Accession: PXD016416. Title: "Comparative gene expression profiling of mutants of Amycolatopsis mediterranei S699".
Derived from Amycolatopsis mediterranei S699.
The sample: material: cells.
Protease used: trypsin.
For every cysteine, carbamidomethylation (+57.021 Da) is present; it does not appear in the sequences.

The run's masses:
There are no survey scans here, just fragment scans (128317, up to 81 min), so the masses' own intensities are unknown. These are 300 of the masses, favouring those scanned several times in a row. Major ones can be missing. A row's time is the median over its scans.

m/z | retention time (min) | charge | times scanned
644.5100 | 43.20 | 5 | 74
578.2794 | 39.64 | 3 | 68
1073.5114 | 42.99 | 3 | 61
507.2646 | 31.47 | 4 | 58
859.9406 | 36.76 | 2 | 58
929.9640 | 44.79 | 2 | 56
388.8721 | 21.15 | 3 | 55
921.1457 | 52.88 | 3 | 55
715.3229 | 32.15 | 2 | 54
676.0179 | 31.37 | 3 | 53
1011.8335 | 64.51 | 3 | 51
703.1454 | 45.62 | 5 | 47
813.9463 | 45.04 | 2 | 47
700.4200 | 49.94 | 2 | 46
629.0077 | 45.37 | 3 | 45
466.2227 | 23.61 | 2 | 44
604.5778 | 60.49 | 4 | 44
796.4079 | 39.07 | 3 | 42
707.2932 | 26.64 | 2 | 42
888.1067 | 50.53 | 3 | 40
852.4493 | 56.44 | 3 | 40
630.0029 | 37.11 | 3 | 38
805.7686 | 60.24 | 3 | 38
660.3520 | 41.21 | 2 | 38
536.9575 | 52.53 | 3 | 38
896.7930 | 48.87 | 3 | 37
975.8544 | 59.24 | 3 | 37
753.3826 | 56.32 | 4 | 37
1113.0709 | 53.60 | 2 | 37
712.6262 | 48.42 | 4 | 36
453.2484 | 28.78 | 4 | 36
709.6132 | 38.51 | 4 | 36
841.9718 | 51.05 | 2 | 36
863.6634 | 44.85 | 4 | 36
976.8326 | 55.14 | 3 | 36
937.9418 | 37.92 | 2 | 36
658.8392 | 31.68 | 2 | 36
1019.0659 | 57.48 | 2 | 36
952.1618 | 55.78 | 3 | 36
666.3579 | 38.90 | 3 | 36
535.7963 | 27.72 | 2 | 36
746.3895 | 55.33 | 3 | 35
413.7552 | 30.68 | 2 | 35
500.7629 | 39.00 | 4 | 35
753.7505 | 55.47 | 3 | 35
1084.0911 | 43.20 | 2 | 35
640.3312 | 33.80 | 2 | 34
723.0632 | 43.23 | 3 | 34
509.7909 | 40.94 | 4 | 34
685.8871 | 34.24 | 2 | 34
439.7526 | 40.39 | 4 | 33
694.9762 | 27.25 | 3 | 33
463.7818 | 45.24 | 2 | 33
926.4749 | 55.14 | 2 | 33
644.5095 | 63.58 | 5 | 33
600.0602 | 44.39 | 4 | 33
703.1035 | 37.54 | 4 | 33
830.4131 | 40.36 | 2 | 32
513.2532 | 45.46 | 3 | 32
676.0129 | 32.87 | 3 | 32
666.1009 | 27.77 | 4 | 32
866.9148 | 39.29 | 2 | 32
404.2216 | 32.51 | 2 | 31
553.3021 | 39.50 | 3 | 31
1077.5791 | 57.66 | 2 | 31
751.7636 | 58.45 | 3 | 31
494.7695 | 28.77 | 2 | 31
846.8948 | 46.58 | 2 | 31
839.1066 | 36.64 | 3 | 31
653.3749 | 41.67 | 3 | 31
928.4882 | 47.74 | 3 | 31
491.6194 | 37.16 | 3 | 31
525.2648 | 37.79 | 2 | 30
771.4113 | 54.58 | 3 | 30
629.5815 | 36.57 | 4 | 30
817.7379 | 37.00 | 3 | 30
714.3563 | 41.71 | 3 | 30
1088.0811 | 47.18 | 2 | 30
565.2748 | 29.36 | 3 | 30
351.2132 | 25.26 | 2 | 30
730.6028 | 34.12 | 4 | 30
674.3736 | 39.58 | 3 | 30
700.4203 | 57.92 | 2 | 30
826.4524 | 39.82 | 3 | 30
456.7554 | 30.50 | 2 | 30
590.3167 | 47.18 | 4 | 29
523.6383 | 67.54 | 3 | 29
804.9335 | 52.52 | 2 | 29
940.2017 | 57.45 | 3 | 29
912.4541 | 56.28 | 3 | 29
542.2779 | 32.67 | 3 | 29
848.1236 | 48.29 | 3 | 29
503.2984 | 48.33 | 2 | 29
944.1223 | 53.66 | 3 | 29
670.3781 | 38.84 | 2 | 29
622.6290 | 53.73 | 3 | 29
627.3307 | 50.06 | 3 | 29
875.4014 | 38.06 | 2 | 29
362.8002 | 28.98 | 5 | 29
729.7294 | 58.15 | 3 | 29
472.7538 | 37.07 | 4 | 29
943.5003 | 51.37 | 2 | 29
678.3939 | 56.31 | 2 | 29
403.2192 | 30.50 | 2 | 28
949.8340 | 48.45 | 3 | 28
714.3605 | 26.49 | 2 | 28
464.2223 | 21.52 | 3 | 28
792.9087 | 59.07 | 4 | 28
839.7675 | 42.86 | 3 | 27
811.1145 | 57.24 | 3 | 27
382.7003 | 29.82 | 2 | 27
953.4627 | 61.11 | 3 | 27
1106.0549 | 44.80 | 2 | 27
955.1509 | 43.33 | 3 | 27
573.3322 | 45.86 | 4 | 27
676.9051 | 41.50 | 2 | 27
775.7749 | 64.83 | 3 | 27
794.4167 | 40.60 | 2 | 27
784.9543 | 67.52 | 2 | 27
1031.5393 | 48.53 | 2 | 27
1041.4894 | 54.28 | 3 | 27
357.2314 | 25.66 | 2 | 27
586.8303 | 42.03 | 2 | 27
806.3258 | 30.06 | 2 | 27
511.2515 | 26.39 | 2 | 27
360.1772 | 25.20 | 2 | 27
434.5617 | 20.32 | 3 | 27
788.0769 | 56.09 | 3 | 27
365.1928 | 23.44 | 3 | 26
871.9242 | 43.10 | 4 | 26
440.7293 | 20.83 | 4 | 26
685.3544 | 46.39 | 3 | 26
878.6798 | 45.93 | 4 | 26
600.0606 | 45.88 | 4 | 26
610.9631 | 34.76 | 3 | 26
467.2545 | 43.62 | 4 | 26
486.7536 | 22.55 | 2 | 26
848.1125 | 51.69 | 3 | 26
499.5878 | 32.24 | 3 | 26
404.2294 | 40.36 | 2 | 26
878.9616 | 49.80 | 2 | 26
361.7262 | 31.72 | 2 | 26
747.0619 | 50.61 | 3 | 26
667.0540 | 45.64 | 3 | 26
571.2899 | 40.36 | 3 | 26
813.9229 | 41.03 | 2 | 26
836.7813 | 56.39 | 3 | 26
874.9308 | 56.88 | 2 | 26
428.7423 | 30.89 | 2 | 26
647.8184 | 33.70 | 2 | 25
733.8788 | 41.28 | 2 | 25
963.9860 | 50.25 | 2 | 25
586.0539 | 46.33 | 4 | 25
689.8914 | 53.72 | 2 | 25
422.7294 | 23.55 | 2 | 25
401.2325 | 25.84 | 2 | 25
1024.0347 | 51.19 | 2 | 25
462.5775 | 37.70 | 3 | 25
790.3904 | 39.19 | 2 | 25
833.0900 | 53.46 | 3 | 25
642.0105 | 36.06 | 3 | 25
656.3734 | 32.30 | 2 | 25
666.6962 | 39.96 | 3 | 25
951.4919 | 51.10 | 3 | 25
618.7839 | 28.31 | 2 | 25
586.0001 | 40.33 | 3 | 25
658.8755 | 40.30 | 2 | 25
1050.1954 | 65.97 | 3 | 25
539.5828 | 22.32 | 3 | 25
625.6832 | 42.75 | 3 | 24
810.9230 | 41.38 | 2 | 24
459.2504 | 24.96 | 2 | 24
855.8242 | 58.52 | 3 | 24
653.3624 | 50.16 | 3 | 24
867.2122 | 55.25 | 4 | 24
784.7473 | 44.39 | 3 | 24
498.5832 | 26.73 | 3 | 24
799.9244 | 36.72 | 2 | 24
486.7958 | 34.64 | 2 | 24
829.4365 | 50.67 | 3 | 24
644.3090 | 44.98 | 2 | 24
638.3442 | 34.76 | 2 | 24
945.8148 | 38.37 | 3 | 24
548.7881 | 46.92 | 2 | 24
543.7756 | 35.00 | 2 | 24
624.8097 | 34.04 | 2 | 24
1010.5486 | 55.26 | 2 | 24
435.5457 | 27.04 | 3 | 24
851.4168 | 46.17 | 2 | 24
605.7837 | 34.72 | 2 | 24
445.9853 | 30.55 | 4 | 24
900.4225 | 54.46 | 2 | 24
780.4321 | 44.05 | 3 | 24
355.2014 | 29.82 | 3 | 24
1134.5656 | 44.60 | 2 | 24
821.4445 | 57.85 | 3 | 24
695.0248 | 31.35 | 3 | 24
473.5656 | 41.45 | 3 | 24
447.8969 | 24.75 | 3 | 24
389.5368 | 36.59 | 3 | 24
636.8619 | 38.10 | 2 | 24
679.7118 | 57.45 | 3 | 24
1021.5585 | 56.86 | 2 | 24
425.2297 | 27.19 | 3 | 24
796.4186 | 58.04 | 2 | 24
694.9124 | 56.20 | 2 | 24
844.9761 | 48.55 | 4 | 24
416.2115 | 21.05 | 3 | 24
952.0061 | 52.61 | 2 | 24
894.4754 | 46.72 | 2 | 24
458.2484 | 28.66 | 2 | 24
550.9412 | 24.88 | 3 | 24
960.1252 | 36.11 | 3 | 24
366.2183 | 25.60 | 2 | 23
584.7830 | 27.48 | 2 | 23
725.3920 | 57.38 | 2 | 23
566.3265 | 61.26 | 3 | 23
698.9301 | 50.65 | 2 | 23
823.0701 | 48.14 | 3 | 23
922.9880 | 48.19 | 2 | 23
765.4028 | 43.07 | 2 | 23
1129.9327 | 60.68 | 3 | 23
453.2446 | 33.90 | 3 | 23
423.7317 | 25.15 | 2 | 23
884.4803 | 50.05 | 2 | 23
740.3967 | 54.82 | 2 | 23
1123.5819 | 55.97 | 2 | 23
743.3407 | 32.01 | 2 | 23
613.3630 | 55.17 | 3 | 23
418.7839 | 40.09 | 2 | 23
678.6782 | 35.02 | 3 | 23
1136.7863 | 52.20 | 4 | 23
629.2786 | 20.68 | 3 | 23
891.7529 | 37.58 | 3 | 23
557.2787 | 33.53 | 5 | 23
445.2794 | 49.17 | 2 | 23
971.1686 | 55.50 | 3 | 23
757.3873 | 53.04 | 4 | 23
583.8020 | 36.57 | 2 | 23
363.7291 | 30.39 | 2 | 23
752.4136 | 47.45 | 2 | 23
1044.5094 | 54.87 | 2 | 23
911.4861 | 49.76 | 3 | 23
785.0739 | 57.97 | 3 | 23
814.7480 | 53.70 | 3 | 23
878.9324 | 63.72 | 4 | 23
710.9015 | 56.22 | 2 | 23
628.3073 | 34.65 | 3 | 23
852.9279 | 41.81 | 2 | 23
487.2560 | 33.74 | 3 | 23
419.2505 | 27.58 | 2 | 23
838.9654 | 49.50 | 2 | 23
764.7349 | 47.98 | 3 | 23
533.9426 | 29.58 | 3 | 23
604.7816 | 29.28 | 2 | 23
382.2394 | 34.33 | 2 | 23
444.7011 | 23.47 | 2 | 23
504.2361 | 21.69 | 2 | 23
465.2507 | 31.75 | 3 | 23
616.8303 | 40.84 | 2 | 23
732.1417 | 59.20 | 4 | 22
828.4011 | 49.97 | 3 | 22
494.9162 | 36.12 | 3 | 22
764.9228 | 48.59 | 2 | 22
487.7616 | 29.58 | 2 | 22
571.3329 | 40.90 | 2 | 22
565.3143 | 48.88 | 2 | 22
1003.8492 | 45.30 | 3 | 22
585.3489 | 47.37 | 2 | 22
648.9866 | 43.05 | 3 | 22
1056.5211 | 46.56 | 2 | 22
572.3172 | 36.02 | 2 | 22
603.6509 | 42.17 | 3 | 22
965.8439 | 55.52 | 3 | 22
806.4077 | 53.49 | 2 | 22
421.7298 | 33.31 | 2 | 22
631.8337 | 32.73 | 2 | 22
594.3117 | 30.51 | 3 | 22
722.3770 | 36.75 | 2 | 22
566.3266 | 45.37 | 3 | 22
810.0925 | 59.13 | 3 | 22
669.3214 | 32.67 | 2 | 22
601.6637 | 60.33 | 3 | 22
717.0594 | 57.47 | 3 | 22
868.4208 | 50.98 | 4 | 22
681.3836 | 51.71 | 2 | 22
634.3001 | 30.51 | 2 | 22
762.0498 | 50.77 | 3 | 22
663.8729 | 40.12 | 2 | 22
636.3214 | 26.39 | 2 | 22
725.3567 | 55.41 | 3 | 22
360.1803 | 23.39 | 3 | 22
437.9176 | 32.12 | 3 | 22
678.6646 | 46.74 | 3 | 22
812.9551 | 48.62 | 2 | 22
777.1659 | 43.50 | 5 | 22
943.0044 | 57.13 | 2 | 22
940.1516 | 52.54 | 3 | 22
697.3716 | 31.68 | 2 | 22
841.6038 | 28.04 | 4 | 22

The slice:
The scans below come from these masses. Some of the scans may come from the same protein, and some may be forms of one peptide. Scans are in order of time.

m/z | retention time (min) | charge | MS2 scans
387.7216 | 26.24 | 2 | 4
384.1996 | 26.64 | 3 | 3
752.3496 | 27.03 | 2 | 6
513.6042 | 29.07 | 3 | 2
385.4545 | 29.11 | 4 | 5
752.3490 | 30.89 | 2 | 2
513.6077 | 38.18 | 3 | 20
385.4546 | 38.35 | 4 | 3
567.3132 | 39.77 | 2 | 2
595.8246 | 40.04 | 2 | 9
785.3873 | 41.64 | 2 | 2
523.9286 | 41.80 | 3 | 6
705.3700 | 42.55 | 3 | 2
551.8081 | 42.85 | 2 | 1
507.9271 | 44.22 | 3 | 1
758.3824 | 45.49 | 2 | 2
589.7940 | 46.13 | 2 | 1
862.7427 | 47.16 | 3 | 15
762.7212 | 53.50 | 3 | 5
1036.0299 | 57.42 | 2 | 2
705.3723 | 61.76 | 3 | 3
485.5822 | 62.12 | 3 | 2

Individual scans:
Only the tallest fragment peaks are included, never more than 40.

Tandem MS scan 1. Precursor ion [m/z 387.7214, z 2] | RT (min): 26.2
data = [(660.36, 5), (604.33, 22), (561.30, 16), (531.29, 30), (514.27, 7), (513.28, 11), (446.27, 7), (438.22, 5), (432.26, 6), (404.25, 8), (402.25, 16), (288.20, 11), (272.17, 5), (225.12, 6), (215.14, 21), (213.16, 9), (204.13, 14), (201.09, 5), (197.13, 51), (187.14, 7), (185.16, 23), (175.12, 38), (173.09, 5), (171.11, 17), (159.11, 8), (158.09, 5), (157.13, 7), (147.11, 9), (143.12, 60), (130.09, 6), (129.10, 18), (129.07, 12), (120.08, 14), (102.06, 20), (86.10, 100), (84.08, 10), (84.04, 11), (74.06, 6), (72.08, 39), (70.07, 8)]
Shortlist:
* GLAETVGK, probable, 95%
Protein: TPR-repeat-containing protein (RAM_30925, A0A9R0P1R6)
Interpreted peaks:
y1 147.11
y2 204.13
y4 404.25
y6 604.33
b2 171.11
y1-H2O 129.10
y1-NH3 130.09
a2 143.12
int. AE-CO 173.09
int. AE 201.09
Imm-V 72.08
Imm-T 74.06
Imm-E-H2O 84.04
Imm-K-NH3 84.08
Imm-L/I 86.10
Imm-E 102.06

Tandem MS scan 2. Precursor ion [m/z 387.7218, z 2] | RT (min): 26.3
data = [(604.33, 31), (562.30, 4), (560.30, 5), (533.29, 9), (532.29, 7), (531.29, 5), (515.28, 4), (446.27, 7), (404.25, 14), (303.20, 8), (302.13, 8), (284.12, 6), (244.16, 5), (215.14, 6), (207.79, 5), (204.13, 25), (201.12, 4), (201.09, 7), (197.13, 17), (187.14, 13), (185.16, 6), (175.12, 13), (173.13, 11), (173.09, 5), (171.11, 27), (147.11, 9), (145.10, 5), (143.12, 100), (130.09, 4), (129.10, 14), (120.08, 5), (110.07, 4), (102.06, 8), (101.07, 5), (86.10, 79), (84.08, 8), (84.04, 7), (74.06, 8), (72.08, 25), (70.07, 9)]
The same precursor as scan 1 and at about the same time. The peaks in common include that scan's b2, y1, y2, y4 and y6.
Shortlist:
* GLAETVGK, confident, 99%
Protein: TPR-repeat-containing protein (RAM_30925, A0A9R0P1R6)
Interpreted peaks:
y1 147.11
y2 204.13
y3 303.20
y4 404.25
y5 533.29
y6 604.33
b2 171.11
y1-H2O 129.10
y1-NH3 130.09
y5-H2O 515.28
a2 143.12
int. AE-CO 173.09
int. TV-CO 173.13
int. AE 201.09
int. TV 201.12
int. AET-H2O 284.12
int. AET 302.13
Imm-V 72.08
Imm-T 74.06
Imm-E-H2O 84.04
Imm-K-NH3 84.08
Imm-L/I 86.10
Imm-E 102.06

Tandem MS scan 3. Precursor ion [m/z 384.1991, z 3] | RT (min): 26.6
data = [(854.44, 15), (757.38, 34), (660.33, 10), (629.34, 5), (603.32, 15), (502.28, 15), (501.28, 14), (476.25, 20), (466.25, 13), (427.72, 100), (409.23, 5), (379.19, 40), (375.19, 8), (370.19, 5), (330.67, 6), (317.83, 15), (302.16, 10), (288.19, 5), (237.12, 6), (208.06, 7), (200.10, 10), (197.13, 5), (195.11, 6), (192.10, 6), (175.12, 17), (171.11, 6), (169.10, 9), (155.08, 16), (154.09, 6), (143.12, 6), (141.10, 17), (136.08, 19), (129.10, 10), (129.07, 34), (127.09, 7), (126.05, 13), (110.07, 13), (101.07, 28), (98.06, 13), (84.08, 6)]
Shortlist:
* GAAPPPGHGPHR, confident, 99%
Protein: Phosphatidylethanolamine-binding protein (RAM_47020, A0A9R0P7W6)
Interpreted peaks:
y1 175.12
y3 409.23
y4 466.25
y5++ 302.16
y6 660.33
y6++ 330.67
y7 757.38
y7++ 379.19
y8 854.44
y8++ 427.72
y9++ 476.25
y9+++ 317.83
b2 129.07
b3 200.10
a2 101.07
int. PG-CO 127.09
int. AP-CO 141.10
int. PG 155.08
int. AP 169.10
int. PP 195.11
Imm-H 110.07

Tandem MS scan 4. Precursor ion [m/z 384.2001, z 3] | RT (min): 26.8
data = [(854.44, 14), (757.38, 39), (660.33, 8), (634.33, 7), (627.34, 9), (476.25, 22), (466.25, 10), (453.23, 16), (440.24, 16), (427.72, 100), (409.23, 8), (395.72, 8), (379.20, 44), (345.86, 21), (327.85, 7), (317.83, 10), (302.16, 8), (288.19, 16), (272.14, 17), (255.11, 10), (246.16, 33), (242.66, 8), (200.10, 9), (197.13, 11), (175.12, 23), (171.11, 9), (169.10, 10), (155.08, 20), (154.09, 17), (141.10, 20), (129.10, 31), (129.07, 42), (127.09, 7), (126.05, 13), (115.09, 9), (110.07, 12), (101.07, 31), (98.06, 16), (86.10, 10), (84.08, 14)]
The same precursor as scan 3 and at about the same time. The peaks in common include scan 3's y5++, y6, y7, y7++, y8, y8++, y9++ and y9+++.
Shortlist:
* GAAPPPGHGPHR, confident, 99%
Protein: Phosphatidylethanolamine-binding protein (RAM_47020, A0A9R0P7W6)
Interpreted peaks:
y1 175.12
y3 409.23
y4 466.25
y5++ 302.16
y6 660.33
y7 757.38
y7++ 379.20
y8 854.44
y8++ 427.72
y9++ 476.25
y9+++ 317.83
b2 129.07
b3 200.10
a2 101.07
int. PG-CO 127.09
int. AP-CO 141.10
int. PG 155.08
int. AP 169.10
Imm-H 110.07

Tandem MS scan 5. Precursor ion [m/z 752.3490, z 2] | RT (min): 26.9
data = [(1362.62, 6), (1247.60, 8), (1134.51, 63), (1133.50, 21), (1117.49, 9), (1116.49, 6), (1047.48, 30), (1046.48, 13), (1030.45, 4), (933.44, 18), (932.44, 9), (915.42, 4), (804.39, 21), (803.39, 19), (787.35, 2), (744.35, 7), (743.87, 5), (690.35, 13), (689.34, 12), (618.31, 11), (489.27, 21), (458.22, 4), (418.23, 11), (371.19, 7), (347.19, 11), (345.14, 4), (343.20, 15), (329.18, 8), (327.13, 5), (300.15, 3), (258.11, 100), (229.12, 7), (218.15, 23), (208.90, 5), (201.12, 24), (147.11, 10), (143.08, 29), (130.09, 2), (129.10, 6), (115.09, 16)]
Shortlist:
* AADLSNENAEAAEAK, confident, 99%
Protein: TPR-repeat-containing protein (RAM_30925, A0A9R0P1R6)
Interpreted peaks:
y1 147.11
y2 218.15
y3 347.19
y4 418.23
y5 489.27
y6 618.31
y7 689.34
y8 803.39
y9 932.44
y10 1046.48
y11 1133.50
b2 143.08
b3 258.11
b4 371.19
b5 458.22
y1-H2O 129.10
y1-NH3 130.09
y2-NH3 201.12
y3-H2O 329.18
y9-NH3 915.42
y11-NH3 1116.49
a2 115.09
a4 343.20
int. DL 229.12
int. ADL 300.15

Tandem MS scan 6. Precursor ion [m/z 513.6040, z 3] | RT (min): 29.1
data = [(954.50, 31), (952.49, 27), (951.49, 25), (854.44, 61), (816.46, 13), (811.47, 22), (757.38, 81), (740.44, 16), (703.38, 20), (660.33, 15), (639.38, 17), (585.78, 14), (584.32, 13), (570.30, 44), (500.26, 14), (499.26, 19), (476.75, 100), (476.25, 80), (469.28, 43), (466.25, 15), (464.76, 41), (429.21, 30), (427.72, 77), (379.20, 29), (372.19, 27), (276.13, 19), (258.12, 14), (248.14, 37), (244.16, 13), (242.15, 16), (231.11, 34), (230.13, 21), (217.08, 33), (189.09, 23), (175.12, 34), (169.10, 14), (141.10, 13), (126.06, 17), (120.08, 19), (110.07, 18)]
Against scan 4, the neutral mass is about 388.21 Da heavier. The peaks in common include scan 4's y1, y4, y6, y7, y7++, y8, y8++ and y9++.
Shortlist:
* QFLGAAPPPGHGPHR, confident, 99%
Protein: Phosphatidylethanolamine-binding protein (RAM_47020, A0A9R0P7W6)
Interpreted peaks:
y1 175.12
y4 466.25
y6 660.33
y7 757.38
y7++ 379.20
y8 854.44
y8++ 427.72
y9 951.49
y9++ 476.25
b2 276.13
b2-H2O 258.12
b3-NH3 372.19
b4-NH3 429.21
b5-H2O 499.26
b6-H2O 570.30
a2 248.14
int. AP-CO 141.10
int. AP 169.10
int. LGA 242.15
Imm-H 110.07
Imm-F 120.08
y9 13C 952.49

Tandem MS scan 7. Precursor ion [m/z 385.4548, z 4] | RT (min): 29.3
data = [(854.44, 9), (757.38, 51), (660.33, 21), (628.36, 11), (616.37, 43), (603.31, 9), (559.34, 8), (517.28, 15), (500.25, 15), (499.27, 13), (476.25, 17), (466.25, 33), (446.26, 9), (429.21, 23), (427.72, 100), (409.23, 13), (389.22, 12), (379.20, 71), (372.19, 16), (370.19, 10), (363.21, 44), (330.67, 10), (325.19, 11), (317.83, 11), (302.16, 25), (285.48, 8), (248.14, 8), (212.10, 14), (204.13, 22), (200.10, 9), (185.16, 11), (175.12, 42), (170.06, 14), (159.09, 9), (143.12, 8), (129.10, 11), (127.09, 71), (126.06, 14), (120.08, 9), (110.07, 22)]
The same neutral mass as scan 6, in a different charge state and at about the same time. Recurring here: that scan's y1, y4, y6, y7, y7++, y8, y8++ and y9++.
Shortlist:
* QFLGAAPPPGHGPHR, confident, 99%
Protein: Phosphatidylethanolamine-binding protein (RAM_47020, A0A9R0P7W6)
Interpreted peaks:
y1 175.12
y3 409.23
y4 466.25
y5 603.31
y5++ 302.16
y6 660.33
y6++ 330.67
y7 757.38
y7++ 379.20
y8 854.44
y8++ 427.72
y8+++ 285.48
y9++ 476.25
y9+++ 317.83
b3 389.22
b5 517.28
b3-NH3 372.19
b4-NH3 429.21
b5-H2O 499.27
b5-NH3 500.25
a2 248.14
int. GAA 200.10
Imm-H 110.07
Imm-F 120.08

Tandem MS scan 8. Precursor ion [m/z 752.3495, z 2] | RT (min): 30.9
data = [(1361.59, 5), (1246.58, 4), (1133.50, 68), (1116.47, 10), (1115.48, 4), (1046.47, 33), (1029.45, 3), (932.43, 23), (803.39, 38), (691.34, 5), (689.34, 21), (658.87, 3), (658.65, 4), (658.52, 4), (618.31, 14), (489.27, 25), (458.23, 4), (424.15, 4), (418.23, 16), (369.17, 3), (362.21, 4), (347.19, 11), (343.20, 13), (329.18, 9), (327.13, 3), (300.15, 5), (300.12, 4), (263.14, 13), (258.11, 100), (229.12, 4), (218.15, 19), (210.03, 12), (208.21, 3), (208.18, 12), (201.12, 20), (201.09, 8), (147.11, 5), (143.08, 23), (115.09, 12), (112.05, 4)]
Same precursor as scan 5, but 4 min later. Shared peaks include scan 5's y4, y5, y6, y7, y8, y9, y10 and y11.
Shortlist:
* AADLSNENAEAAEAK, confident, 99%
Protein: TPR-repeat-containing protein (RAM_30925, A0A9R0P1R6)
Interpreted peaks:
y1 147.11
y2 218.15
y3 347.19
y4 418.23
y5 489.27
y6 618.31
y7 689.34
y8 803.39
y9 932.43
y10 1046.47
y11 1133.50
y12 1246.58
b2 143.08
b3 258.11
b5 458.23
y2-NH3 201.12
y3-H2O 329.18
y10-NH3 1029.45
y11-H2O 1115.48
y11-NH3 1116.47
a2 115.09
int. AE 201.09
int. DL 229.12
int. ADL 300.15

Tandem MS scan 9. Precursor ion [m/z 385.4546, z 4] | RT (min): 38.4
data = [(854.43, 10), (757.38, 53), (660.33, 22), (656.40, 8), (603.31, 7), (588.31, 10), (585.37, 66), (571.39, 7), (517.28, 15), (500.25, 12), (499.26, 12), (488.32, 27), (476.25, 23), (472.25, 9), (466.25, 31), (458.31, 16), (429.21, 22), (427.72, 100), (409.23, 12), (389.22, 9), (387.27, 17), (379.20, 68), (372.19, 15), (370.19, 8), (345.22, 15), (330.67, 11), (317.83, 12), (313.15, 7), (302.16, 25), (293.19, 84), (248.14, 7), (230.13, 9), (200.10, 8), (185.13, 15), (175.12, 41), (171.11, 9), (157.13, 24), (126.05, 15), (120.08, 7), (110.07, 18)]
Same precursor as scan 7, but 9 min later. Recurring here: scan 7's y6, y6++, y7, y7++, y8, y8++, y9++ and y9+++.
Shortlist:
* QFLGAAPPPGHGPHR, confident, 99%
Protein: Phosphatidylethanolamine-binding protein (RAM_47020, A0A9R0P7W6)
Interpreted peaks:
y1 175.12
y3 409.23
y4 466.25
y5 603.31
y5++ 302.16
y6 660.33
y6++ 330.67
y7 757.38
y7++ 379.20
y8 854.43
y8++ 427.72
y9++ 476.25
y9+++ 317.83
b3 389.22
b5 517.28
b6 588.31
b3-NH3 372.19
b4-NH3 429.21
b5-H2O 499.26
b5-NH3 500.25
a2 248.14
int. LG 171.11
int. GAA 200.10
Imm-H 110.07
Imm-F 120.08

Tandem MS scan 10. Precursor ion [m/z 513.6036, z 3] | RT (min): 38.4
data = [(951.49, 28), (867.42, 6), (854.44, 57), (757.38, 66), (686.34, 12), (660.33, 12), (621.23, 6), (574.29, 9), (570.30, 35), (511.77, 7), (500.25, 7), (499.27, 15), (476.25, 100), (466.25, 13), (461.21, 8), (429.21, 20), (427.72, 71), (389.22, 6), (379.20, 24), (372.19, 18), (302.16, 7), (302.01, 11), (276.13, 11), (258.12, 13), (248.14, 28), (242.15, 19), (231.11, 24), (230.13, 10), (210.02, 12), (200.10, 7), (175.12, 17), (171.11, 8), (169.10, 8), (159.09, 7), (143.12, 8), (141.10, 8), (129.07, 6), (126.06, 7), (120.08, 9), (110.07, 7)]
The same neutral mass as scan 9, in a different charge state and at about the same time. Recurring here: that scan's y4, y5++, y6, y7, y7++, y8, y8++ and y9++.
Shortlist:
* QFLGAAPPPGHGPHR, confident, 99%
Protein: Phosphatidylethanolamine-binding protein (RAM_47020, A0A9R0P7W6)
Interpreted peaks:
y1 175.12
y4 466.25
y5++ 302.16
y6 660.33
y7 757.38
y7++ 379.20
y8 854.44
y8++ 427.72
y9 951.49
y9++ 476.25
y10++ 511.77
b2 276.13
b3 389.22
b2-H2O 258.12
b3-NH3 372.19
b4-NH3 429.21
b5-H2O 499.27
b5-NH3 500.25
b6-H2O 570.30
a2 248.14
int. GA 129.07
int. AP-CO 141.10
int. LG-CO 143.12
int. AP 169.10
int. LG 171.11
int. GAA 200.10
int. LGA 242.15
Imm-H 110.07
Imm-F 120.08

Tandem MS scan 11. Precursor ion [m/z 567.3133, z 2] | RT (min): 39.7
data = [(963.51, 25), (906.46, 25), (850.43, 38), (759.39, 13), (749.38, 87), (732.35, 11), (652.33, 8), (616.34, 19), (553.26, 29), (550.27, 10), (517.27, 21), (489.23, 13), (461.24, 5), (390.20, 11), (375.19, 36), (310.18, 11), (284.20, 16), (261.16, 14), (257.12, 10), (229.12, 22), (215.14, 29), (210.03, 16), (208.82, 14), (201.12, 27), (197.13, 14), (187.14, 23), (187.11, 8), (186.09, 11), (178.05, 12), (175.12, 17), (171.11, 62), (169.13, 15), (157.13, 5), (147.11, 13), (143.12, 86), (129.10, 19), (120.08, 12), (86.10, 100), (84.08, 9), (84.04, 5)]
Shortlist:
* AVITPVYENK, confident, 99%
Protein: Phosphatidylethanolamine-binding protein (RAM_47020, A0A9R0P7W6)
Interpreted peaks:
y1 147.11
y2 261.16
y3 390.20
y4 553.26
y5 652.33
y6 749.38
y6++ 375.19
y7 850.43
y8 963.51
b2 171.11
b3 284.20
y1-H2O 129.10
a2 143.12
int. PV-CO 169.13
int. IT-CO 187.14
int. PV 197.13
int. IT 215.14
int. TPVY 461.24
int. PVYE 489.23
Imm-E-H2O 84.04
Imm-K-NH3 84.08
Imm-L/I 86.10

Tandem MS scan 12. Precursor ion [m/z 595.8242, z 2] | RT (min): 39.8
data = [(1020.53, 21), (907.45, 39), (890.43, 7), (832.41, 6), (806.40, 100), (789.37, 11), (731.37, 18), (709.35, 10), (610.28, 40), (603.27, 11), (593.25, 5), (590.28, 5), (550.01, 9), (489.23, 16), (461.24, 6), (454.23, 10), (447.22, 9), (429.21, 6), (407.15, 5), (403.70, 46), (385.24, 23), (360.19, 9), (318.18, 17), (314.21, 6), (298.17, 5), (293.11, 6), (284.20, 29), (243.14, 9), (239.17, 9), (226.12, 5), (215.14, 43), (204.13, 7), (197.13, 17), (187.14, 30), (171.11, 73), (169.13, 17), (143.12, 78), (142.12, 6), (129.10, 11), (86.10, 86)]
Against scan 11, the neutral mass is about 57.02 Da heavier. The peaks in common include that scan's b2 and b3. Shifted by that mass: scan 11's y1 to 204.13 (y2 here), y2 to 318.18 (y3 here), y3 to 447.22 (y4 here), y4 to 610.28 (y5 here), y5 to 709.35 (y6 here).
Shortlist:
* AVITPVYENKG, confident, 99%
Protein: Phosphatidylethanolamine-binding protein (RAM_47020, A0A9R0P7W6)
Interpreted peaks:
y2 204.13
y3 318.18
y4 447.22
y5 610.28
y6 709.35
y7 806.40
y7++ 403.70
y8 907.45
y8++ 454.23
y9 1020.53
b2 171.11
b3 284.20
b4 385.24
y4-H2O 429.21
y5-NH3 593.25
y7-NH3 789.37
y8-NH3 890.43
a2 143.12
int. PV-CO 169.13
int. IT-CO 187.14
int. PV 197.13
int. IT 215.14
int. NK 243.14
int. YE 293.11
int. TPV 298.17
int. VIT 314.21
int. PVY 360.19
int. YEN 407.15
int. TPVY 461.24
int. PVYE 489.23
int. PVYEN 603.27
int. PVYENK 731.37
Imm-L/I 86.10

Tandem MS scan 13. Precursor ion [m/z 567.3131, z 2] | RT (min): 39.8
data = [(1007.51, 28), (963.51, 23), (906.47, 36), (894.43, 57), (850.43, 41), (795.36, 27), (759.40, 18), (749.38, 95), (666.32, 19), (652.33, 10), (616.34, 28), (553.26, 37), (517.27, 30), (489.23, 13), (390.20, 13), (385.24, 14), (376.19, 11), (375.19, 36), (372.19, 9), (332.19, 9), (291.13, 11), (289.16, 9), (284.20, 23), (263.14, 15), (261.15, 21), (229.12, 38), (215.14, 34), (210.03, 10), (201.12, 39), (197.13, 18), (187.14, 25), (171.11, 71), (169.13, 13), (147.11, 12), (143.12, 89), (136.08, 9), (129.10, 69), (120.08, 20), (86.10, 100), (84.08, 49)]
The same precursor as scan 11 and at about the same time. Shared peaks include that scan's y2, y3, y4, y5, y6, y6++, y7 and y8.
Shortlist:
* AVITPVYENK, confident, 99%
Protein: Phosphatidylethanolamine-binding protein (RAM_47020, A0A9R0P7W6)
Interpreted peaks:
y1 147.11
y2 261.15
y3 390.20
y4 553.26
y5 652.33
y6 749.38
y6++ 375.19
y7 850.43
y8 963.51
b2 171.11
b3 284.20
b4 385.24
y1-H2O 129.10
y3-H2O 372.19
a2 143.12
int. PV-CO 169.13
int. IT-CO 187.14
int. PV 197.13
int. IT 215.14
int. VY 263.14
int. PVYE 489.23
Imm-K-NH3 84.08
Imm-L/I 86.10
Imm-Y 136.08
Probable second peptide in the scan: VEFEIGQGQK (2+), giving b2 229.12, y3 332.19, b3 376.19, y5 517.27, y7 759.40, y8 906.47

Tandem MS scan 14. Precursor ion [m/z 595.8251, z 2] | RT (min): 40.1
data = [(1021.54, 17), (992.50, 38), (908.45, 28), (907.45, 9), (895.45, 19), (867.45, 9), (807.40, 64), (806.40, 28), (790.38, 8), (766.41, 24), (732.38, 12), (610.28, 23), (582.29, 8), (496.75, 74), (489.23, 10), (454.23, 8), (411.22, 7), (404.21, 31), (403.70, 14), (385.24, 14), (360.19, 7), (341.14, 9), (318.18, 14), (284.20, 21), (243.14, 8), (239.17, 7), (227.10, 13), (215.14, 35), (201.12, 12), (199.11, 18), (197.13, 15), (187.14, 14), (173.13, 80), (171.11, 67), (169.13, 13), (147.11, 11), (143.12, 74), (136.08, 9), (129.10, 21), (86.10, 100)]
Same precursor as scan 12 and at about the same time. The peaks in common include scan 12's b3, b4, y3, y5, y7, y7++, y8 and y8++.
Shortlist:
* AVITPVYENKG, confident, 99%
Protein: Phosphatidylethanolamine-binding protein (RAM_47020, A0A9R0P7W6)
Interpreted peaks:
y3 318.18
y5 610.28
y7 806.40
y7++ 403.70
y8 907.45
y8++ 454.23
b2 171.11
b3 284.20
b4 385.24
a2 143.12
int. PVY 360.19
int. PVYE 489.23
Imm-L/I 86.10
Imm-Y 136.08
Probable second peptide in the scan: SIPENLQYTK (2+), giving y1 147.11, b2 201.12, y3 411.22, y6 766.41, y7 895.45, y8 992.50

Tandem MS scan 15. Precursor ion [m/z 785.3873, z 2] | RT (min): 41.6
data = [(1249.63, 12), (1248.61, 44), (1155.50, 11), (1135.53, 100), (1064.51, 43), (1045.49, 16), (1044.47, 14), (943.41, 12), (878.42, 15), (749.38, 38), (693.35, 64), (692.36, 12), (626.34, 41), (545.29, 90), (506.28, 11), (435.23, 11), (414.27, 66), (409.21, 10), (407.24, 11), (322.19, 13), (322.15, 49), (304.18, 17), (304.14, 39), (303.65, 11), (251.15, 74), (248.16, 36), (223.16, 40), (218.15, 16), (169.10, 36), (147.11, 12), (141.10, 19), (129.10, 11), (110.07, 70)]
Shortlist:
* SPHLAWEGFPAETK, confident, 99%
Protein: Phosphatidylethanolamine-binding protein (RAM_47020, A0A9R0P7W6)
Interpreted peaks:
y1 147.11
y2 248.16
y5 545.29
y7 749.38
y9 1064.51
y10 1135.53
y11 1248.61
y12++ 693.35
b3 322.15
b4 435.23
b5 506.28
b6 692.36
b8 878.42
y1-H2O 129.10
b3-H2O 304.14
a4 407.24
int. PA-CO 141.10
int. PA 169.10
int. HL-CO 223.16
int. HL 251.15
int. HLA 322.19
Imm-H 110.07

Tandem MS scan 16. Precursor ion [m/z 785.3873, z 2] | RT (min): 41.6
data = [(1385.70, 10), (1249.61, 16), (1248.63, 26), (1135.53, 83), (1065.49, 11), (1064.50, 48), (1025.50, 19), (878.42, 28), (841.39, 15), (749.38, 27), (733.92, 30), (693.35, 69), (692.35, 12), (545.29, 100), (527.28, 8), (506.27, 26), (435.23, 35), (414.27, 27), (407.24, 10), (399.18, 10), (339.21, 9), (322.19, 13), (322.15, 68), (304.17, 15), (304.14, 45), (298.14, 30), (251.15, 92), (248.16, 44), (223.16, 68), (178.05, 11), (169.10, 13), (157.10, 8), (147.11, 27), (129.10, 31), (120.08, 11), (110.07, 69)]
The same precursor as scan 15 and at about the same time. Shared peaks include that scan's y1, y2, y5, y7, y9, y10, y11 and y12++.
Shortlist:
* SPHLAWEGFPAETK, confident, 99%
Protein: Phosphatidylethanolamine-binding protein (RAM_47020, A0A9R0P7W6)
Interpreted peaks:
y1 147.11
y2 248.16
y5 545.29
y7 749.38
y9 1064.50
y10 1135.53
y11 1248.63
y12 1385.70
y12++ 693.35
b3 322.15
b4 435.23
b5 506.27
b6 692.35
b8 878.42
y1-H2O 129.10
y5-H2O 527.28
b3-H2O 304.14
a2 157.10
a4 407.24
int. PA 169.10
int. HL-CO 223.16
int. HL 251.15
int. PAE 298.14
int. HLA 322.19
int. PAET 399.18
Imm-H 110.07
Imm-F 120.08

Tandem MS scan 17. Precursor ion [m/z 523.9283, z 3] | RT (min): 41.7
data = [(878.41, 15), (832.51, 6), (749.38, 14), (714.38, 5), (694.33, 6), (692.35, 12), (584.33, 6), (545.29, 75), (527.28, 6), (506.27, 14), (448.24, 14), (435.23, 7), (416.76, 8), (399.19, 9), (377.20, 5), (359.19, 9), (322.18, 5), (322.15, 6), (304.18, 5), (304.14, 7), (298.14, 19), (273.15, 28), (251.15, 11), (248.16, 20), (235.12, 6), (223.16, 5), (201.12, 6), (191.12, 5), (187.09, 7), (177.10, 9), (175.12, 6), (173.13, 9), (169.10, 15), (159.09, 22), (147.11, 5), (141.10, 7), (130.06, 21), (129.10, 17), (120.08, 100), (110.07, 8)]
Same neutral mass as scan 15, in a different charge state and at about the same time. Recurring here: scan 15's b4, b5, b6, b8, y1, y2, y5 and y7.
Shortlist:
* SPHLAWEGFPAETK, confident, 99%
Protein: Phosphatidylethanolamine-binding protein (RAM_47020, A0A9R0P7W6)
Interpreted peaks:
y1 147.11
y2 248.16
y3 377.20
y4 448.24
y5 545.29
y5++ 273.15
y7 749.38
b3 322.15
b4 435.23
b5 506.27
b6 692.35
b8 878.41
y1-H2O 129.10
y3-H2O 359.19
y5-H2O 527.28
b3-H2O 304.14
int. PA-CO 141.10
int. PA 169.10
int. HL-CO 223.16
int. PH 235.12
int. HL 251.15
int. PAE 298.14
int. HLA 322.18
int. PAET 399.19
Imm-H 110.07
Imm-F 120.08
Imm-W 159.09

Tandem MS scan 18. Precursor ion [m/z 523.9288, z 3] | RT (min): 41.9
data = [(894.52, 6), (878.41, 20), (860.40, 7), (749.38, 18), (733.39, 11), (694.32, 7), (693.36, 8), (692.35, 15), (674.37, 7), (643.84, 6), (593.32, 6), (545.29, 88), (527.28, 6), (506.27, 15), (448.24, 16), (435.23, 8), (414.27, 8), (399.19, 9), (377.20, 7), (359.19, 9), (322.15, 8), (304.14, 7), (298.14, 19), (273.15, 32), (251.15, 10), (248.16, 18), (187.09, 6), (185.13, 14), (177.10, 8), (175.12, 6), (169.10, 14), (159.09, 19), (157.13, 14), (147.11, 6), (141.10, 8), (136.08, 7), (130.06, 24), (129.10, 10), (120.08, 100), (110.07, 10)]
The same precursor as scan 17 and at about the same time. The peaks in common include that scan's b8, y1, y2, y3, y4, y5, y5++ and y7.
Shortlist:
* SPHLAWEGFPAETK, confident, 99%
Protein: Phosphatidylethanolamine-binding protein (RAM_47020, A0A9R0P7W6)
Interpreted peaks:
y1 147.11
y2 248.16
y3 377.20
y4 448.24
y5 545.29
y5++ 273.15
y7 749.38
b3 322.15
b4 435.23
b5 506.27
b6 692.35
b8 878.41
y1-H2O 129.10
y3-H2O 359.19
y5-H2O 527.28
b3-H2O 304.14
b8-H2O 860.40
int. PA-CO 141.10
int. LA-CO 157.13
int. PA 169.10
int. LA 185.13
int. HL 251.15
int. PAE 298.14
int. PAET 399.19
Imm-H 110.07
Imm-F 120.08
Imm-W 159.09

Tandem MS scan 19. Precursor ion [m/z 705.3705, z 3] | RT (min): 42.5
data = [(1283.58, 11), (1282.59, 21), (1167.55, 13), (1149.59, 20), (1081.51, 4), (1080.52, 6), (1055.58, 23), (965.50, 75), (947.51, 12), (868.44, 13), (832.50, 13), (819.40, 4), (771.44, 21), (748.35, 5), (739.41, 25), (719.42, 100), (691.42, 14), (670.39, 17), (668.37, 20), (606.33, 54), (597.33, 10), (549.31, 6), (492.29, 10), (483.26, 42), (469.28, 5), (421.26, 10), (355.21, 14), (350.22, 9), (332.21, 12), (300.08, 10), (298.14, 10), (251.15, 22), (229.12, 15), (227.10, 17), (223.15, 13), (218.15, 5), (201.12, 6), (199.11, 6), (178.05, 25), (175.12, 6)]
Shortlist:
* HLVAAGGLIDSDPEAALEHAK, confident, 99%
Protein: TPR-repeat-containing protein (RAM_30925, A0A9R0P1R6)
Interpreted peaks:
y2 218.15
y3 355.21
y5 597.33
y6 668.37
y7 739.41
y8 868.44
y9 965.50
y9++ 483.26
y10 1080.52
y11 1167.55
y12 1282.59
b2 251.15
b3 350.22
b4 421.26
b5 492.29
b6 549.31
b7 606.33
b8 719.42
b9 832.50
b12 1149.59
y2-NH3 201.12
b3-H2O 332.21
a2 223.15
a8 691.42
int. PE-CO 199.11
int. PE 227.10
int. ID 229.12
int. PEA 298.14

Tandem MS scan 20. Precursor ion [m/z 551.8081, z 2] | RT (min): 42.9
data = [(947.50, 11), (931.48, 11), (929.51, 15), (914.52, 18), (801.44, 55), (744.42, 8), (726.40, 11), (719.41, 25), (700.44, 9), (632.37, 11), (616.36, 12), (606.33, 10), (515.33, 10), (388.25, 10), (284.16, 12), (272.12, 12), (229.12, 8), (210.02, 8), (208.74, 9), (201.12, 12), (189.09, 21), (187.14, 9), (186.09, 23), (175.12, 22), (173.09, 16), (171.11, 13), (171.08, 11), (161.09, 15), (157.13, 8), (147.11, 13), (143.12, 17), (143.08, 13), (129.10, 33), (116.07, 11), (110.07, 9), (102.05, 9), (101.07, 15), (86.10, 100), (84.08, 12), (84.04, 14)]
Shortlist:
* STLGQDIQIK, confident, 99%
Protein: Subtilisin-like serine protease (RAM_03660, A0A9R0U644)
Interpreted peaks:
y1 147.11
y3 388.25
y5 616.36
y6 744.42
y7 801.44
y8 914.52
b2 189.09
y1-H2O 129.10
y6-H2O 726.40
b2-H2O 171.08
b3-H2O 284.16
a2 161.09
int. LG-CO 143.12
int. LG 171.11
int. GQ 186.09
int. DI-CO 201.12
int. DI 229.12
Imm-Q-NH3 84.04
Imm-K-NH3 84.08
Imm-L/I 86.10
Imm-Q 101.07

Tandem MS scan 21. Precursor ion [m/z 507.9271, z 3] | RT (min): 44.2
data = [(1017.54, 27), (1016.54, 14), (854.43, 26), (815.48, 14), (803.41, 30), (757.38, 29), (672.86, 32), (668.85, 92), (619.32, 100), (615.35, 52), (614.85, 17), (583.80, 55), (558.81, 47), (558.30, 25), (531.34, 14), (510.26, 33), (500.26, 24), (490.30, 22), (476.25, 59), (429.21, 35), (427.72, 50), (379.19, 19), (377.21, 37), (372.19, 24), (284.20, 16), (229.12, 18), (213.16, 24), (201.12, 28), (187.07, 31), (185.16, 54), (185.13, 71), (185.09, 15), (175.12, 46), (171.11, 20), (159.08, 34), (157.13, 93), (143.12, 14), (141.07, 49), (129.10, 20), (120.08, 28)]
Compared with scan 10, this peptide measures about 17.03 Da lighter. Recurring here: scan 10's y1, y7, y7++, y8, y8++ and y9++. Moved by the same mass: that scan's b3 to 372.19.
Shortlist:
* [-17.0265]-QFLGAAPPPGHGPHR, probable, 90%
Protein: Phosphatidylethanolamine-binding protein (RAM_47020, A0A9R0P7W6)
Interpreted peaks:
y1 175.12
y7 757.38
y7++ 379.19
y8 854.43
y8++ 427.72
y9++ 476.25
b3 372.19
b4 429.21
Imm-F 120.08

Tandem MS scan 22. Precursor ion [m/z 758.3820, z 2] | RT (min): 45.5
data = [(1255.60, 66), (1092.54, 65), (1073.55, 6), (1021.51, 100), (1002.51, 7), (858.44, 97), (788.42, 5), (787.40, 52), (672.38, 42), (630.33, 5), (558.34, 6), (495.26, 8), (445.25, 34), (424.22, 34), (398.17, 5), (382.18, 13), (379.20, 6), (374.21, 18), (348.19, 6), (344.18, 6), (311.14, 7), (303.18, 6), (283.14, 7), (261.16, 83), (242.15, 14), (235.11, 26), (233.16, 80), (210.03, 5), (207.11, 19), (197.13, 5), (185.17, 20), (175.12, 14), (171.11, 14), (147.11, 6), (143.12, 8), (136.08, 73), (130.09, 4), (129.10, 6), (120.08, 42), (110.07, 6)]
Shortlist:
* LFYAYADNLAAAGR, confident, 99%
Protein: TPR-repeat-containing protein (RAM_30925, A0A9R0P1R6)
Interpreted peaks:
y1 175.12
y3 303.18
y4 374.21
y5 445.25
y6 558.34
y7 672.38
y8 787.40
y9 858.44
y10 1021.51
y11 1092.54
y12 1255.60
b2 261.16
b3 424.22
b4 495.26
a2 233.16
int. YA-CO 207.11
int. YA 235.11
int. FY-CO 283.14
int. FY 311.14
int. FYA 382.18
int. YAY 398.17
Imm-F 120.08
Imm-Y 136.08

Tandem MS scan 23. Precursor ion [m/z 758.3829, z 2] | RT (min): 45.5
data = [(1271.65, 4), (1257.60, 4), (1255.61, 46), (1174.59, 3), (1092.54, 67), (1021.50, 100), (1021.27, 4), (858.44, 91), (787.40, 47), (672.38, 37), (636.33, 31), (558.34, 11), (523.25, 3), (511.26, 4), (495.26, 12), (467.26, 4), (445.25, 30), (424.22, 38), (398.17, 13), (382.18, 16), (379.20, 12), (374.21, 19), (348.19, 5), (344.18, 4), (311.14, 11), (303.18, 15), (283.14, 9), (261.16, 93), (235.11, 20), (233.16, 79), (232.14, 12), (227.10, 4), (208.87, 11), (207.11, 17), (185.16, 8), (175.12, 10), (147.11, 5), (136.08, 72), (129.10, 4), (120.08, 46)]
The same precursor as scan 22 and at about the same time. The peaks in common include that scan's y5, y6, y7, y8, y9, y10, y11 and y12.
Shortlist:
* LFYAYADNLAAAGR, confident, 99%
Protein: TPR-repeat-containing protein (RAM_30925, A0A9R0P1R6)
Interpreted peaks:
y1 175.12
y2 232.14
y3 303.18
y4 374.21
y5 445.25
y6 558.34
y7 672.38
y8 787.40
y9 858.44
y10 1021.50
y10++ 511.26
y11 1092.54
y12 1255.61
b2 261.16
b3 424.22
b4 495.26
a2 233.16
a4 467.26
int. YA-CO 207.11
int. YA 235.11
int. FY-CO 283.14
int. FY 311.14
int. FYA 382.18
int. YAY 398.17
Imm-F 120.08
Imm-Y 136.08

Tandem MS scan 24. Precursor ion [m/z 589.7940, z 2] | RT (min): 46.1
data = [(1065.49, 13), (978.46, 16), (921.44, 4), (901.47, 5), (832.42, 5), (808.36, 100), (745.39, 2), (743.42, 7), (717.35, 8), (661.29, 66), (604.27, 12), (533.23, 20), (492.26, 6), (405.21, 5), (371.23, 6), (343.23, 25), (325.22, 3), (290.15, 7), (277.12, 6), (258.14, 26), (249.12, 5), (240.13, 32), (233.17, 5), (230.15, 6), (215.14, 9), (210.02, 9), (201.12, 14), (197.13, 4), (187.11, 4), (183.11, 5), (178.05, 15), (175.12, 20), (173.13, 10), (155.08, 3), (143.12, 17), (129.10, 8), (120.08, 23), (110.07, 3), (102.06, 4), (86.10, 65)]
Shortlist:
* LSGIFGAGGEDR, confident, 99%
Protein: Phosphatidylethanolamine-binding protein (RAM_47020, A0A9R0P7W6)
Interpreted peaks:
y1 175.12
y2 290.15
y5 533.23
y6 604.27
y7 661.29
y8 808.36
y9 921.44
y10 978.46
y11 1065.49
b2 201.12
b3 258.14
b4 371.23
b2-H2O 183.11
b3-H2O 240.13
a2 173.13
a3 230.15
a4 343.23
int. SGIF 405.21
Imm-L/I 86.10
Imm-E 102.06
Imm-F 120.08

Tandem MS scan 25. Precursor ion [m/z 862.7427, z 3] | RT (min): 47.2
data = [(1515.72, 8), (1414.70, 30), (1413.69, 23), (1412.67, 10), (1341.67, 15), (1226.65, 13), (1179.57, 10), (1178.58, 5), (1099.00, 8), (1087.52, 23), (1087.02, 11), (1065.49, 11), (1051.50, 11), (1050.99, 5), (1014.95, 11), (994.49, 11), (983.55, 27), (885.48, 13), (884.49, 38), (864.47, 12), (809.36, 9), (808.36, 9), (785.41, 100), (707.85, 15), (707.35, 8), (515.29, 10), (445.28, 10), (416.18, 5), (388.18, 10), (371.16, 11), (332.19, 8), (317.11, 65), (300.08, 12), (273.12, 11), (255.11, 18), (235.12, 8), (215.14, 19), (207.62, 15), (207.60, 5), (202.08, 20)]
Shortlist:
* SNDVADGETLATPHLSGIFGAGGEDR, probable, 90%
Protein: Phosphatidylethanolamine-binding protein (RAM_47020, A0A9R0P7W6)
Interpreted peaks:
y8 808.36
y11 1065.49
y12 1178.58
y14 1412.67
b2 202.08
b3 317.11
b4 416.18
y2-NH3 273.12
b3-NH3 300.08
a4 388.18
y8 13C 809.36

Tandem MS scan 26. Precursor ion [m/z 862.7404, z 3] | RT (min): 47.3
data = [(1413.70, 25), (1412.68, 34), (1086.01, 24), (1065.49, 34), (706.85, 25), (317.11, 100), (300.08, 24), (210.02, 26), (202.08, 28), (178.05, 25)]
Same precursor as scan 25 and at about the same time. Shared peaks include that scan's b2, b3, y11 and y14.
Shortlist:
* SNDVADGETLATPHLSGIFGAGGEDR, possible, 60%
Protein: Phosphatidylethanolamine-binding protein (RAM_47020, A0A9R0P7W6), if the peptide is right
Interpreted peaks:
y11 1065.49
y14 1412.68
y14++ 706.85
y22++ 1086.01
b2 202.08
b3 317.11
b3-NH3 300.08

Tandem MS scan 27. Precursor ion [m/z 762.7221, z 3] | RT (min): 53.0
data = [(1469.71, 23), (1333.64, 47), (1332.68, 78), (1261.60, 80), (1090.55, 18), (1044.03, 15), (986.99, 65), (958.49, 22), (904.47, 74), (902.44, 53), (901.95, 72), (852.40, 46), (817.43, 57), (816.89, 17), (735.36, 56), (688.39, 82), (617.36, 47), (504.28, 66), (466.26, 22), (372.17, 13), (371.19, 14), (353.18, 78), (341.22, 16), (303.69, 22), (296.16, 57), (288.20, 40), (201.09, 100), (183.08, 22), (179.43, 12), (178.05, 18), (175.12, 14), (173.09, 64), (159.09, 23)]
Shortlist:
* EALGLVAYHAGNWSEALSELR, confident, 99%
Protein: TPR-repeat-containing protein (RAM_30925, A0A9R0P1R6)
Interpreted peaks:
y1 175.12
y2 288.20
y4 504.28
y5 617.36
y6 688.39
y8 904.47
y9 1090.55
y11 1261.60
y14++ 816.89
y15++ 852.40
y16++ 901.95
y17++ 958.49
y18++ 986.99
b2 201.09
b4 371.19
b8 817.43
b14 1469.71
b14++ 735.36
b2-H2O 183.08
b3-H2O 296.16
b4-H2O 353.18
b5-H2O 466.26
a2 173.09
int. GLVA 341.22
int. AYH 372.17
Imm-W 159.09

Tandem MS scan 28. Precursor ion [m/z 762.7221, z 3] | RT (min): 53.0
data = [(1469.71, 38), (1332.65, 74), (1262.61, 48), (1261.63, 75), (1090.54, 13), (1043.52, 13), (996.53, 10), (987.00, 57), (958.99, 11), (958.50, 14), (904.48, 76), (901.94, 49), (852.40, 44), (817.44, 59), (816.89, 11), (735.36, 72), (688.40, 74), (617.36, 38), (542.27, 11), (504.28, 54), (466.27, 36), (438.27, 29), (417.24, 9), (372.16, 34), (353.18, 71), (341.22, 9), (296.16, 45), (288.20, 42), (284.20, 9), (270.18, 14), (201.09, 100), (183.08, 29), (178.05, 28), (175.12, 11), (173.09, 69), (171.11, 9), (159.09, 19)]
Same precursor as scan 27 and at about the same time. Recurring here: scan 27's y6, y8, y9, y14++, y15++, y16++, y17++ and y18++.
Shortlist:
* EALGLVAYHAGNWSEALSELR, confident, 99%
Protein: TPR-repeat-containing protein (RAM_30925, A0A9R0P1R6)
Interpreted peaks:
y1 175.12
y2 288.20
y3 417.24
y4 504.28
y5 617.36
y6 688.40
y8 904.48
y9 1090.54
y11 1261.63
y12 1332.65
y14++ 816.89
y15++ 852.40
y16++ 901.94
y17++ 958.50
y18++ 987.00
b2 201.09
b8 817.44
b14 1469.71
b14++ 735.36
b2-H2O 183.08
b3-H2O 296.16
b4-H2O 353.18
b5-H2O 466.27
a2 173.09
int. LG 171.11
int. GLV 270.18
int. LGL 284.20
int. AYH 372.16
Imm-W 159.09

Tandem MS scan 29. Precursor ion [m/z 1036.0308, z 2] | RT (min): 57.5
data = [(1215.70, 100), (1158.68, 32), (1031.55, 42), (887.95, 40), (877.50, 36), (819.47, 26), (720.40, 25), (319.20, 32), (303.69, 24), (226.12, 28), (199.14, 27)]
Shortlist:
* PQAPGPYESLPDVPSFTLR, probable, 90%
Protein: Phosphatidylethanolamine-binding protein (RAM_47020, A0A9R0P7W6)
Interpreted peaks:
y6 720.40
y7 819.47
y9 1031.55
y16++ 887.95
b2 226.12

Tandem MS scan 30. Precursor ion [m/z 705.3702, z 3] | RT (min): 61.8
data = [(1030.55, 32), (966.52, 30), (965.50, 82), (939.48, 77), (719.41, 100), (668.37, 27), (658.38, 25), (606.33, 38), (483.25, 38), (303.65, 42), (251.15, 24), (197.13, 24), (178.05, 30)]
Same precursor as scan 19, but 19 min later. The peaks in common include that scan's b2, b7, b8, y6, y9 and y9++.
Shortlist:
* HLVAAGGLIDSDPEAALEHAK, probable, 90%
Protein: TPR-repeat-containing protein (RAM_30925, A0A9R0P1R6)
Interpreted peaks:
y6 668.37
y9 965.50
y9++ 483.25
b2 251.15
b7 606.33
b8 719.41

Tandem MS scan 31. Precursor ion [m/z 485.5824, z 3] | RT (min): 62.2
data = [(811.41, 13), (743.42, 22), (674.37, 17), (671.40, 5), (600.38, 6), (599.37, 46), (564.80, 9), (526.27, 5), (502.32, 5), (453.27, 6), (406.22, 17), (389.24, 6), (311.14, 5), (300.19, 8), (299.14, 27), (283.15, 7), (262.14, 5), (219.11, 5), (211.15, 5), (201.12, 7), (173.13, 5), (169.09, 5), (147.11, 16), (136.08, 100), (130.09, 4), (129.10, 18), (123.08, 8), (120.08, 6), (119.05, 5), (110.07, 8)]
Shortlist:
* YYFAVHALDLDK, probable, 90%
Protein: Phosphatidylethanolamine-binding protein (RAM_47020, A0A9R0P7W6)
Interpreted peaks:
y1 147.11
y2 262.14
y6 674.37
y7 811.41
y7++ 406.22
y10++ 564.80
y1-H2O 129.10
y1-NH3 130.09
a2 299.14
int. FA 219.11
int. YF 311.14
Imm-H 110.07
Imm-F 120.08
Imm-Y 136.08

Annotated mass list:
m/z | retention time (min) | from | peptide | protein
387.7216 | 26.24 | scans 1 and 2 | GLAETVGK | TPR-repeat-containing protein (A0A9R0P1R6)
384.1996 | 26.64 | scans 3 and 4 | GAAPPPGHGPHR | Phosphatidylethanolamine-binding protein (A0A9R0P7W6)
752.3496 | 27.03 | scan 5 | AADLSNENAEAAEAK | TPR-repeat-containing protein (A0A9R0P1R6)
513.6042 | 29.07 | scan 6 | QFLGAAPPPGHGPHR | Phosphatidylethanolamine-binding protein (A0A9R0P7W6)
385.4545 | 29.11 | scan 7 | QFLGAAPPPGHGPHR | Phosphatidylethanolamine-binding protein (A0A9R0P7W6)
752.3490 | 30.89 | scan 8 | AADLSNENAEAAEAK | TPR-repeat-containing protein (A0A9R0P1R6)
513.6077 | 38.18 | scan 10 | QFLGAAPPPGHGPHR | Phosphatidylethanolamine-binding protein (A0A9R0P7W6)
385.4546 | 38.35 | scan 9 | QFLGAAPPPGHGPHR | Phosphatidylethanolamine-binding protein (A0A9R0P7W6)
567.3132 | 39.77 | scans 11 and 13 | AVITPVYENK | Phosphatidylethanolamine-binding protein (A0A9R0P7W6)
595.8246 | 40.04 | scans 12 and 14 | AVITPVYENKG | Phosphatidylethanolamine-binding protein (A0A9R0P7W6)
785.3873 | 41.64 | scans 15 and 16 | SPHLAWEGFPAETK | Phosphatidylethanolamine-binding protein (A0A9R0P7W6)
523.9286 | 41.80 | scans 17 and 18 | SPHLAWEGFPAETK | Phosphatidylethanolamine-binding protein (A0A9R0P7W6)
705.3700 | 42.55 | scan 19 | HLVAAGGLIDSDPEAALEHAK | TPR-repeat-containing protein (A0A9R0P1R6)
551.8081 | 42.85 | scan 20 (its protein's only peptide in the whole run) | STLGQDIQIK | Subtilisin-like serine protease (A0A9R0U644) (rests on one peptide)
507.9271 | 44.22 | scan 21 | [-17.0265]-QFLGAAPPPGHGPHR | Phosphatidylethanolamine-binding protein (A0A9R0P7W6)
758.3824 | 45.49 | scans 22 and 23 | LFYAYADNLAAAGR | TPR-repeat-containing protein (A0A9R0P1R6)
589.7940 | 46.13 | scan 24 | LSGIFGAGGEDR | Phosphatidylethanolamine-binding protein (A0A9R0P7W6)
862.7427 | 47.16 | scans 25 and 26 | SNDVADGETLATPHLSGIFGAGGEDR | Phosphatidylethanolamine-binding protein (A0A9R0P7W6)
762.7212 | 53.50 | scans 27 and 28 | EALGLVAYHAGNWSEALSELR | TPR-repeat-containing protein (A0A9R0P1R6)
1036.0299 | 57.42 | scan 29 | PQAPGPYESLPDVPSFTLR | Phosphatidylethanolamine-binding protein (A0A9R0P7W6)
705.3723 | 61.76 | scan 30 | HLVAAGGLIDSDPEAALEHAK | TPR-repeat-containing protein (A0A9R0P1R6)
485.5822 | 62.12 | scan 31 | YYFAVHALDLDK | Phosphatidylethanolamine-binding protein (A0A9R0P7W6)

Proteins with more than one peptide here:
- Scans 1, 2, 5, 8, 19, 22, 23, 27, 28 and 30: 5 peptides of TPR-repeat-containing protein (RAM_30925, A0A9R0P1R6). These scans cover residues 483-511, 525-545, 631-644 and 670-684 of its 691 residues.
- Scans 3, 4, 6, 7, 9, 10, 11, 12, 13, 14, 15, 16, 17, 18, 21, 24, 25, 29 and 31: 9 peptides of Phosphatidylethanolamine-binding protein (RAM_47020, A0A9R0P7W6). These scans cover residues 2-60, 117-143 and 167-177 of its 177 residues. Scan 26 may belong here too.